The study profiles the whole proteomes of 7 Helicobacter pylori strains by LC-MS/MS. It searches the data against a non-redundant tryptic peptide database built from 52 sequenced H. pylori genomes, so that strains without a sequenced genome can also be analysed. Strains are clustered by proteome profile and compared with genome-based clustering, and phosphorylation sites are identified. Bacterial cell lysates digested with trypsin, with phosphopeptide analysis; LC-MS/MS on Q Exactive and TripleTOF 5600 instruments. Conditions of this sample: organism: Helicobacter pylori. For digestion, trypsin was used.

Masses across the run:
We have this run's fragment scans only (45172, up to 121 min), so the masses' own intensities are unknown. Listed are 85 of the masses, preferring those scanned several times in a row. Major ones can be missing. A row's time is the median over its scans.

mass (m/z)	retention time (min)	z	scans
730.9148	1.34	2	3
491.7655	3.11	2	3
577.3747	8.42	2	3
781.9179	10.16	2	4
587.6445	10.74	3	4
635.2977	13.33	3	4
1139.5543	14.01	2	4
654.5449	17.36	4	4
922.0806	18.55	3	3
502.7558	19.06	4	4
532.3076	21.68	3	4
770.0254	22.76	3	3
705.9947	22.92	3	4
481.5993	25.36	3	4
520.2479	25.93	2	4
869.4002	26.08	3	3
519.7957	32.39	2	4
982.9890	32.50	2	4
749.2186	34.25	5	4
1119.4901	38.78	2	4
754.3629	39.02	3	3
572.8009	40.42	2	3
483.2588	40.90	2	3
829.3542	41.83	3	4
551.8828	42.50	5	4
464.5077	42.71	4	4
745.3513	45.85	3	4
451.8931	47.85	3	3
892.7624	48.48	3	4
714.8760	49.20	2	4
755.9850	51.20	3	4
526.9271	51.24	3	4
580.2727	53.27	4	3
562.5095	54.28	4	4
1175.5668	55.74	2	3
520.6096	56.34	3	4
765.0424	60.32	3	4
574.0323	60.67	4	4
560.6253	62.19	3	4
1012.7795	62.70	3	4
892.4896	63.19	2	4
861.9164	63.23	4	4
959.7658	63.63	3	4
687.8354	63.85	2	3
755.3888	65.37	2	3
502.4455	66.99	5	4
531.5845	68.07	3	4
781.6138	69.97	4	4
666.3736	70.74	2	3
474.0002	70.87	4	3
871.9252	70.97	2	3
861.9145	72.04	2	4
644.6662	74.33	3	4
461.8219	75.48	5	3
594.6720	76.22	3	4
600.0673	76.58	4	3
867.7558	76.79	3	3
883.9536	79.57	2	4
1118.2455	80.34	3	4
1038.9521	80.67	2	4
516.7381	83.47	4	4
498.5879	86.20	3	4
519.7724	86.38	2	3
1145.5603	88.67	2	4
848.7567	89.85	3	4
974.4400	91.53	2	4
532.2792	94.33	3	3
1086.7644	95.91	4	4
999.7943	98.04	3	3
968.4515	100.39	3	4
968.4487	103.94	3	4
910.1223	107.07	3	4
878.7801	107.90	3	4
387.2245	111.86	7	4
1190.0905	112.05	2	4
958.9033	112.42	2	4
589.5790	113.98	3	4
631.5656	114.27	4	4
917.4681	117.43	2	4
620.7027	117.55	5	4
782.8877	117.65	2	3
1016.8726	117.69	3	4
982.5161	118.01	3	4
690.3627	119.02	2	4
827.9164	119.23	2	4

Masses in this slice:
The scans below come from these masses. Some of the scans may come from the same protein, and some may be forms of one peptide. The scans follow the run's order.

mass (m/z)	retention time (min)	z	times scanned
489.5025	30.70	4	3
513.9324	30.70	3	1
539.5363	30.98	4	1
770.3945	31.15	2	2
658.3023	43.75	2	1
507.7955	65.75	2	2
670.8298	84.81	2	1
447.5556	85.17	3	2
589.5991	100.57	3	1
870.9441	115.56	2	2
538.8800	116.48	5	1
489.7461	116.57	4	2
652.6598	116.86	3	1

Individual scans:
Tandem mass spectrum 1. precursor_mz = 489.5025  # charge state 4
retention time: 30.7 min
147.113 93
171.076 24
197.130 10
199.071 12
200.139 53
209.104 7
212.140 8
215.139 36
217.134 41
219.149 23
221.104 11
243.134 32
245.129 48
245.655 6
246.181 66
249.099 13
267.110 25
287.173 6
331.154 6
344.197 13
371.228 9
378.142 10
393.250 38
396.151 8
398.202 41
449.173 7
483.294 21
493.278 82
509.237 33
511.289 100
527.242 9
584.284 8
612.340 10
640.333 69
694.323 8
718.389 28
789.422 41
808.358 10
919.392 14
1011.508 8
Annotated peaks: 147.11: y1, 246.18: y2, 393.25: y3, 197.13: y3++, 245.66: y4++, 718.39: y6, 789.42: y7, 199.07: b2-H2O, 398.20: b4-H2O, 511.29: b5-H2O, 640.33: b6-H2O, 1011.51: b9-H2O, 200.14: internal AK, 209.10: internal HA, 215.14: internal LE-CO, 217.13: internal PF-CO, 243.13: internal LE, 245.13: internal PF, 249.10: internal EH-H2O, 267.11: internal EH, 287.17: internal SAK, 344.20: internal PFV, 371.23: internal KLE, 378.14: internal EEH-H2O, 396.15: internal EEH, 509.24: internal LEEH
Peptide call: ESAKLELEEHANNPFVK [probable, 90%]
Protein: Acyl-[acyl-carrier-protein]--UDP-N-acetylglucosamine O-acyltransferase (lpxA, O25927)

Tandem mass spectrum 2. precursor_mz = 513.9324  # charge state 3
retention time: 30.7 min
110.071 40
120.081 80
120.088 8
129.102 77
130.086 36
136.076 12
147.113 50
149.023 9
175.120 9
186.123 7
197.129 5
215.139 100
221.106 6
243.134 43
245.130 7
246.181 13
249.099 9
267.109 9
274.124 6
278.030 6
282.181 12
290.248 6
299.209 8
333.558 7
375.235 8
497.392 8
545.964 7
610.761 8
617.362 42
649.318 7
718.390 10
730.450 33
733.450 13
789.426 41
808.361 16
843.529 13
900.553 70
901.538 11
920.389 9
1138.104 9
Against scan 1, the neutral mass is about 415.21 Da lighter. Recurring here: scan 1's y1, y2, y3++, y6 and y7.
Annotated peaks: 147.11: y1, 246.18: y2, 197.13: y3++, 718.39: y6, 789.43: y7, 243.13: b2, 129.10: y1-H2O, 130.09: y1-NH3, 215.14: a2, 245.13: internal PF, 249.10: internal EH-H2O, 267.11: internal EH, 110.07: immonium H, 120.08: immonium F
Peptide call: LELEEHANNPFVK [secure, 99%]
Protein: Acyl-[acyl-carrier-protein]--UDP-N-acetylglucosamine O-acyltransferase (lpxA, O25927)
Probably mixed in: KGLLLELSR (2+, m/z 514.83): 175.12: y1, 186.12: b2, 299.21: b3, 375.24: y3, 617.36: y5, 730.45: y6, 843.53: y7, 900.55: y8

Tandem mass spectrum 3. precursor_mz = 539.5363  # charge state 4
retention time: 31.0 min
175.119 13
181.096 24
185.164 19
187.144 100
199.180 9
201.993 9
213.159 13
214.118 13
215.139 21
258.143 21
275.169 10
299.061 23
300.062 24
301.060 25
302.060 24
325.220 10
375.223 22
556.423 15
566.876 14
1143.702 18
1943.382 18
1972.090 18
Annotated peaks: no assignments
Peptide call: no confident match

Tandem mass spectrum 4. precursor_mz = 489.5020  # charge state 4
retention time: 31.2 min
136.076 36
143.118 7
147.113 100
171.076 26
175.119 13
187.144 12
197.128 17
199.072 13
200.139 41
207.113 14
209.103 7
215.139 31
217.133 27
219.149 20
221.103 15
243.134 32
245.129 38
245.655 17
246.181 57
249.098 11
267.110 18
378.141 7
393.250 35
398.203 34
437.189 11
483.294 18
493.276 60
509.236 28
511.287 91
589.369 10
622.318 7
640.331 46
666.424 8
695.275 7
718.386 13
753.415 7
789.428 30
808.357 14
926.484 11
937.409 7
The same precursor as scan 1. Shared peaks include that scan's y1, y2, y3, y3++, y4++, y6 and y7.
Annotated peaks: 147.11: y1, 246.18: y2, 393.25: y3, 197.13: y3++, 245.66: y4++, 718.39: y6, 789.43: y7, 926.48: y8, 199.07: b2-H2O, 398.20: b4-H2O, 511.29: b5-H2O, 640.33: b6-H2O, 753.42: b7-H2O, 200.14: internal AK, 209.10: internal HA, 215.14: internal LE-CO, 217.13: internal PF-CO, 243.13: internal LE, 245.13: internal PF, 249.10: internal EH-H2O, 267.11: internal EH, 437.19: internal HANN, 509.24: internal LEEH
Peptide call: ESAKLELEEHANNPFVK [probable, 90%]
Protein: Acyl-[acyl-carrier-protein]--UDP-N-acetylglucosamine O-acyltransferase (lpxA, O25927)

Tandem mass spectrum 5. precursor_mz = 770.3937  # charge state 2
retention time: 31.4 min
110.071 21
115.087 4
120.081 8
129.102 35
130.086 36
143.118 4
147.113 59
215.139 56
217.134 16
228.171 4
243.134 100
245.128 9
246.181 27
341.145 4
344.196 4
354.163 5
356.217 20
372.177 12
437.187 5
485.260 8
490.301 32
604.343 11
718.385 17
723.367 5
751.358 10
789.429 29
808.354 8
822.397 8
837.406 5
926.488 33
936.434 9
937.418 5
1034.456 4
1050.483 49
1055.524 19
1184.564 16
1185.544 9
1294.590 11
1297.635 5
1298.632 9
The same neutral mass as scan 2, in a different charge state. Shared peaks include scan 2's b2, y1, y2, y6 and y7.
Annotated peaks: 147.11: y1, 246.18: y2, 490.30: y4, 604.34: y5, 718.39: y6, 789.43: y7, 926.49: y8, 1055.52: y9, 1184.56: y10, 1297.64: y11, 243.13: b2, 356.22: b3, 485.26: b4, 751.36: b6, 822.40: b7, 936.43: b8, 1050.48: b9, 1294.59: b11, 129.10: y1-H2O, 130.09: y1-NH3, 228.17: y2-H2O, 215.14: a2, 723.37: a6, 217.13: internal PF-CO, 245.13: internal PF, 344.20: internal PFV, 354.16: internal ELE-H2O, 372.18: internal ELE, 437.19: internal HANN, 110.07: immonium H, 120.08: immonium F
Peptide call: LELEEHANNPFVK [secure, 99%]
Protein: Acyl-[acyl-carrier-protein]--UDP-N-acetylglucosamine O-acyltransferase (lpxA, O25927)

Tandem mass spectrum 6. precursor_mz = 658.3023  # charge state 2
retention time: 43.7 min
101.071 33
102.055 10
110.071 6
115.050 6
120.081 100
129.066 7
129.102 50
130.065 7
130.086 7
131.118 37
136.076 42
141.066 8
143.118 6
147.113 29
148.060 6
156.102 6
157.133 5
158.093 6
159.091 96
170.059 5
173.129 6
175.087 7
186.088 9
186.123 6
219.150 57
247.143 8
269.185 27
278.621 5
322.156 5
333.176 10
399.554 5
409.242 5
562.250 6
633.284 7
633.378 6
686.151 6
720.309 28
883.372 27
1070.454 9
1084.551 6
Annotated peaks: 147.11: y1, 333.18: y3, 562.25: y5, 633.28: y6, 720.31: y7, 883.37: y8, 247.14: b2, 129.10: y1-H2O, 130.09: y1-NH3, 219.15: a2, 158.09: internal AN-CO, 186.09: internal AN, 102.06: immonium E, 120.08: immonium F, 136.08: immonium Y, 159.09: immonium W
Peptide call: VFWYSANDGEK [secure, 99%]
Protein: Phosphoethanolamine--lipid A transferase EptA (DB721_08545, A0A7Z6X7J7)

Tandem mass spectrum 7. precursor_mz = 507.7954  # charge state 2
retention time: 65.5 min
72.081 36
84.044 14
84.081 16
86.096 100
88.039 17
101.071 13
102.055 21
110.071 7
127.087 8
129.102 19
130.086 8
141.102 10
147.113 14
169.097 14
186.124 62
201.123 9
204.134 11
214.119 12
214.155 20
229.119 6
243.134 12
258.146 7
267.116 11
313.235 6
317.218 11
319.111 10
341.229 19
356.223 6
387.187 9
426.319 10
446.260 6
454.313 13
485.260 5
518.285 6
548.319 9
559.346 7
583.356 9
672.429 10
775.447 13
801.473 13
Annotated peaks: 147.11: y1, 204.13: y2, 317.22: y3, 446.26: y4, 559.35: y5, 672.43: y6, 801.47: y7, 214.12: b2, 129.10: y1-H2O, 130.09: y1-NH3, 186.12: a2, 201.12: internal VE-CO, 229.12: internal VE, 243.13: internal EL, 485.26: internal ELLE, 72.08: immonium V, 84.04: immonium E-H2O, 84.08: immonium K-NH3, 86.10: immonium L/I, 102.06: immonium E
Peptide call: NVELLELGK [secure, 99%]
Protein: Na(+)/H(+) antiporter NhaA (nhaA, O26076)

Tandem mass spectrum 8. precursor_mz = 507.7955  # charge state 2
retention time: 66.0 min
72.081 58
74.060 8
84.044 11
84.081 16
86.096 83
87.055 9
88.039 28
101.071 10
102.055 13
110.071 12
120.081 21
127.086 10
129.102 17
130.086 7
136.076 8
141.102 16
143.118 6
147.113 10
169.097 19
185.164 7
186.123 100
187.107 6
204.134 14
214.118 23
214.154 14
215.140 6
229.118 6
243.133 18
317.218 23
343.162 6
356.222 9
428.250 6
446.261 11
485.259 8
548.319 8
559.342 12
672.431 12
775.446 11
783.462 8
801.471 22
Same precursor as scan 7. The peaks in common include scan 7's b2, y1, y2, y3, y4, y5, y6 and y7.
Annotated peaks: 147.11: y1, 204.13: y2, 317.22: y3, 446.26: y4, 559.34: y5, 672.43: y6, 801.47: y7, 214.12: b2, 343.16: b3, 129.10: y1-H2O, 130.09: y1-NH3, 187.11: y2-NH3, 428.25: y4-H2O, 783.46: y7-H2O, 87.06: a1, 186.12: a2, 215.14: internal EL-CO, 229.12: internal VE, 243.13: internal EL, 485.26: internal ELLE, 72.08: immonium V, 84.04: immonium E-H2O, 84.08: immonium K-NH3, 86.10: immonium L/I, 102.06: immonium E
Peptide call: NVELLELGK [secure, 99%]
Protein: Na(+)/H(+) antiporter NhaA (nhaA, O26076)

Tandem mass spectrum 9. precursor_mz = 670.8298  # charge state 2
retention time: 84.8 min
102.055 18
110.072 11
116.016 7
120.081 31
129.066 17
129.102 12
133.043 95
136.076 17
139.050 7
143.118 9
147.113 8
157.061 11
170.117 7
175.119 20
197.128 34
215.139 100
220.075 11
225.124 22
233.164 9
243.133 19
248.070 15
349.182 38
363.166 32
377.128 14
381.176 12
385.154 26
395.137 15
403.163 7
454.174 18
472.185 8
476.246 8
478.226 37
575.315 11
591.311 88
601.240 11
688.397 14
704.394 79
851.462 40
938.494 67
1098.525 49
Annotated peaks: 175.12: y1, 349.18: y3, 478.23: y4, 591.31: y5, 704.39: y6, 851.46: y7, 938.49: y8, 1098.53: y9, 243.13: b2, 403.16: b3, 225.12: b2-H2O, 385.15: b3-H2O, 472.19: b4-H2O, 102.06: a1, 215.14: a2, 220.08: internal C[+57.0215]S-CO, 248.07: internal C[+57.0215]S, 377.13: internal C[+57.0215]SF-H2O, 395.14: internal C[+57.0215]SF, 120.08: immonium F, 133.04: immonium C(cam)
Peptide call: EIC[+57.0215]SFILESSR [secure, 99%]
Protein: Acyl-[acyl-carrier-protein]--UDP-N-acetylglucosamine O-acyltransferase (lpxA, O25927)

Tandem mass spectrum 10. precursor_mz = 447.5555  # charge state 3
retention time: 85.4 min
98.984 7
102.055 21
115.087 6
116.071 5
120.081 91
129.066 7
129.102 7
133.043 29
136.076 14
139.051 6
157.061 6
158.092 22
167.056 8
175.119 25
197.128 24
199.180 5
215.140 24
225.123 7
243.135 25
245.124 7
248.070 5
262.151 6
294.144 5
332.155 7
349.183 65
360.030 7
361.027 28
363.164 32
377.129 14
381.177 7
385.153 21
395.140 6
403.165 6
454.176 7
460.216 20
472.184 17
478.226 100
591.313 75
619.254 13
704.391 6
The same neutral mass as scan 9, in a different charge state. Shared peaks include scan 9's b2, b3, y1, y3, y4, y5 and y6.
Annotated peaks: 175.12: y1, 262.15: y2, 349.18: y3, 478.23: y4, 591.31: y5, 704.39: y6, 243.14: b2, 403.17: b3, 158.09: y1-NH3, 245.12: y2-NH3, 332.16: y3-NH3, 460.22: y4-H2O, 225.12: b2-H2O, 385.15: b3-H2O, 472.18: b4-H2O, 619.25: b5-H2O, 102.06: a1, 215.14: a2, 248.07: internal C[+57.0215]S, 377.13: internal C[+57.0215]SF-H2O, 395.14: internal C[+57.0215]SF, 120.08: immonium F, 133.04: immonium C(cam)
Peptide call: EIC[+57.0215]SFILESSR [secure, 99%]
Protein: Acyl-[acyl-carrier-protein]--UDP-N-acetylglucosamine O-acyltransferase (lpxA, O25927)

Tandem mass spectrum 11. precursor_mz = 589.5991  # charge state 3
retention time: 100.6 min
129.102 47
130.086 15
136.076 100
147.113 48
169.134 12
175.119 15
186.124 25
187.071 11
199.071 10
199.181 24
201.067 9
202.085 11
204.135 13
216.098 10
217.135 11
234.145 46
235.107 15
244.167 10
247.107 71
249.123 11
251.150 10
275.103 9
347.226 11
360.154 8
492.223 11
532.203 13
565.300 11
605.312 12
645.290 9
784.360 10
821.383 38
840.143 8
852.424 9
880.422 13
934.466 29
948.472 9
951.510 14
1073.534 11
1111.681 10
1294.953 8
Annotated peaks: 175.12: y1, 492.22: y4, 605.31: y5, 821.38: y7, 934.47: y8
Peptide call: MNTDFSHITDIEGMR [probable, 90%]
Protein: Phosphoribosyltransferase (HPKE_13770, A0A7G1HP46)

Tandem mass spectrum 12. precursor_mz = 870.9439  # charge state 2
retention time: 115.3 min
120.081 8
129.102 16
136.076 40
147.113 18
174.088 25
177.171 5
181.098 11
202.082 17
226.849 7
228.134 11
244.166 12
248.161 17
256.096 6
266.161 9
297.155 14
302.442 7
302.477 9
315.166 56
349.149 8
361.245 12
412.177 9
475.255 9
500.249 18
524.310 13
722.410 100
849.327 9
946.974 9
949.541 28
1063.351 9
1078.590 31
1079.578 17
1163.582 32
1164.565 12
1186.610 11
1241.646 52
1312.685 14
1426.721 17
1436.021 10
Annotated peaks: 147.11: y1, 248.16: y2, 361.25: y3, 524.31: y4, 722.41: y6, 949.54: y8, 1078.59: y9, 1241.65: y10, 1312.69: y11, 1426.72: y12, 202.08: b2, 315.17: b3, 500.25: b5, 129.10: y1-H2O, 297.16: b3-H2O, 412.18: b4-NH3, 174.09: a2, 228.13: internal LN, 349.15: internal NAY, 475.26: internal LPTY, 136.08: immonium Y
Peptide call: NSLNAYENLPTYLTK [secure, 99%]
Protein: Phosphoethanolamine--lipid A transferase EptA (DB721_08545, A0A7Z6X7J7)

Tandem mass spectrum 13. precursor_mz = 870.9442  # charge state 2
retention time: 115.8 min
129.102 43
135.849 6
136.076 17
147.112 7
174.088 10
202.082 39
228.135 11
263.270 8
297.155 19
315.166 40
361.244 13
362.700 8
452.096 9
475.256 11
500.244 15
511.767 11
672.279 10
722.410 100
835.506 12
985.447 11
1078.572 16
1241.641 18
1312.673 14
Same precursor as scan 12. The peaks in common include scan 12's b3, b5, y1, y3, y6, y9, y10 and y11.
Annotated peaks: 147.11: y1, 361.24: y3, 722.41: y6, 1078.57: y9, 1241.64: y10, 1312.67: y11, 202.08: b2, 315.17: b3, 500.24: b5, 129.10: y1-H2O, 297.16: b3-H2O, 174.09: a2, 228.14: internal LN, 475.26: internal LPTY, 136.08: immonium Y
Peptide call: NSLNAYENLPTYLTK [secure, 99%]
Protein: Phosphoethanolamine--lipid A transferase EptA (DB721_08545, A0A7Z6X7J7)

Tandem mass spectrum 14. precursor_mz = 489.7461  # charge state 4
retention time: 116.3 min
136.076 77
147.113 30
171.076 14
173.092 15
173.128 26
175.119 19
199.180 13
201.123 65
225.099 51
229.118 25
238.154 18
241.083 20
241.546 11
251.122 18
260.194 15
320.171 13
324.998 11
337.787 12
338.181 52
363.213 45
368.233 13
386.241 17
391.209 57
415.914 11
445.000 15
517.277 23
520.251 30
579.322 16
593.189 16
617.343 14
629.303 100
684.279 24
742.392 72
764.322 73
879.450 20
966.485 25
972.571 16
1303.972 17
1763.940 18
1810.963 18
Annotated peaks: 175.12: y1, 338.18: y2, 629.30: y4, 742.39: y5, 879.45: y6, 966.49: y7, 391.21: b3, 520.25: b4, 764.32: b6, 320.17: y2-H2O, 363.21: a3, 173.13: internal LS-CO, 201.12: internal LS, 225.10: internal SH, 229.12: internal DI, 136.08: immonium Y
Peptide call: RAYEEDILSHIYQYR [secure, 99%]
Protein: Phosphoribosyltransferase (HPKE_13770, A0A7G1HP46)

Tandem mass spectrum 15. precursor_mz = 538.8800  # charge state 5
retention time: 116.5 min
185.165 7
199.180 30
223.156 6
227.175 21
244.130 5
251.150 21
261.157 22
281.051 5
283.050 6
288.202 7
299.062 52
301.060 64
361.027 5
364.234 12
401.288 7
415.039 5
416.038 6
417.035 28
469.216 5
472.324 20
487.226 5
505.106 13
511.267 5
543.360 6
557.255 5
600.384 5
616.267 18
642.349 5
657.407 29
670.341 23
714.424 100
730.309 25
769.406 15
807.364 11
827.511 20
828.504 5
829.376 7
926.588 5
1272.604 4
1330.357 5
Annotated peaks: 261.16: y2, 807.36: y7, 1272.60: y12, 487.23: b4, 616.27: b5, 730.31: b6, 829.38: b7, 244.13: y2-NH3, 469.22: b4-H2O
Peptide call: ERSNENVLLILHLAGSHGPNYDNK [probable, 90%]
Protein: Phosphoethanolamine--lipid A transferase EptA (DB721_08545, A0A7Z6X7J7)

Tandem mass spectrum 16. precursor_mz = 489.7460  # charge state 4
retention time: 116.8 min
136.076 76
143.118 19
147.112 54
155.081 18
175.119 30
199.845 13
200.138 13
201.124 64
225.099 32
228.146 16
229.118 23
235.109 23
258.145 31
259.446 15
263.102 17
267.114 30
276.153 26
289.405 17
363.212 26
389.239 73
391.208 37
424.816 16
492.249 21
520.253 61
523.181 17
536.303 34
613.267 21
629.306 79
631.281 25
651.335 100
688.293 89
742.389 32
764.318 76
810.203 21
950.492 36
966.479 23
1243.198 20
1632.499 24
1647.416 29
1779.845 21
Same precursor as scan 14. Shared peaks include that scan's b3, b4, b6, y1, y4, y5 and y7.
Annotated peaks: 175.12: y1, 629.31: y4, 742.39: y5, 966.48: y7, 228.15: b2, 391.21: b3, 520.25: b4, 764.32: b6, 631.28: b5-H2O, 363.21: a3, 136.08: immonium Y
Peptide call: RAYEEDILSHIYQYR [secure, 99%]
Protein: Phosphoribosyltransferase (HPKE_13770, A0A7G1HP46)

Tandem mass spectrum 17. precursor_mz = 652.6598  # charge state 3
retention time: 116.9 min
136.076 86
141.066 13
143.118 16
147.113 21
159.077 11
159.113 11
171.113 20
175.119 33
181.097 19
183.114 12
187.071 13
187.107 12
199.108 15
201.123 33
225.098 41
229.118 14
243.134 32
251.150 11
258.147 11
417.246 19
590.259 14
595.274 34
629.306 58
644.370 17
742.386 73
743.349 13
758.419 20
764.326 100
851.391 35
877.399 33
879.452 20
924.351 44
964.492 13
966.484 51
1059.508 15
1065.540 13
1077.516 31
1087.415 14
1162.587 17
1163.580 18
The same neutral mass as scan 14, in a different charge state. The peaks in common include scan 14's b6, y1, y4, y5, y6 and y7.
Annotated peaks: 175.12: y1, 629.31: y4, 742.39: y5, 879.45: y6, 966.48: y7, 764.33: b6, 877.40: b7, 1077.52: b9, 1059.51: b9-H2O, 183.11: internal LS-H2O, 201.12: internal LS, 225.10: internal SH, 229.12: internal DI, 251.15: internal HI, 136.08: immonium Y
Peptide call: RAYEEDILSHIYQYR [secure, 99%]
Protein: Phosphoribosyltransferase (HPKE_13770, A0A7G1HP46)

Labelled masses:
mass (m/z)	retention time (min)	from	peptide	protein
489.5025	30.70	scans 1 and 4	ESAKLELEEHANNPFVK	lpxA
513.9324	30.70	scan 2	LELEEHANNPFVK	lpxA
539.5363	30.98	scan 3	no label	-
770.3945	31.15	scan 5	LELEEHANNPFVK	lpxA
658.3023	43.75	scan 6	VFWYSANDGEK	Phosphoethanolamine--lipid A transferase EptA (A0A7Z6X7J7)
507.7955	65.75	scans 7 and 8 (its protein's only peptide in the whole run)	NVELLELGK	nhaA (rests on one peptide)
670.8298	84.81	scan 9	EIC[+57.0215]SFILESSR	lpxA
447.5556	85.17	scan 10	EIC[+57.0215]SFILESSR	lpxA
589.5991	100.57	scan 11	MNTDFSHITDIEGMR	Phosphoribosyltransferase (A0A7G1HP46)
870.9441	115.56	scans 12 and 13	NSLNAYENLPTYLTK	Phosphoethanolamine--lipid A transferase EptA (A0A7Z6X7J7)
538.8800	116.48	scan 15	ERSNENVLLILHLAGSHGPNYDNK	Phosphoethanolamine--lipid A transferase EptA (A0A7Z6X7J7)
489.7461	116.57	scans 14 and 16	RAYEEDILSHIYQYR	Phosphoribosyltransferase (A0A7G1HP46)
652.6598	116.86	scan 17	RAYEEDILSHIYQYR	Phosphoribosyltransferase (A0A7G1HP46)

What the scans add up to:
- Scans 1, 2, 4, 5, 9 and 10: 3 peptides of Acyl-[acyl-carrier-protein]--UDP-N-acetylglucosamine O-acyltransferase (lpxA, O25927). These scans cover residues 226-253 of its 270 residues.
- Scans 6, 12, 13 and 15: 3 peptides of Phosphoethanolamine--lipid A transferase EptA (DB721_08545, A0A7Z6X7J7). These scans cover residues 285-299, 304-314 and 354-377 of its 523 residues.
- Scans 11, 14, 16 and 17: 2 peptides of Phosphoribosyltransferase (HPKE_13770, A0A7G1HP46). These scans cover residues 1-15 and 114-128 of its 234 residues.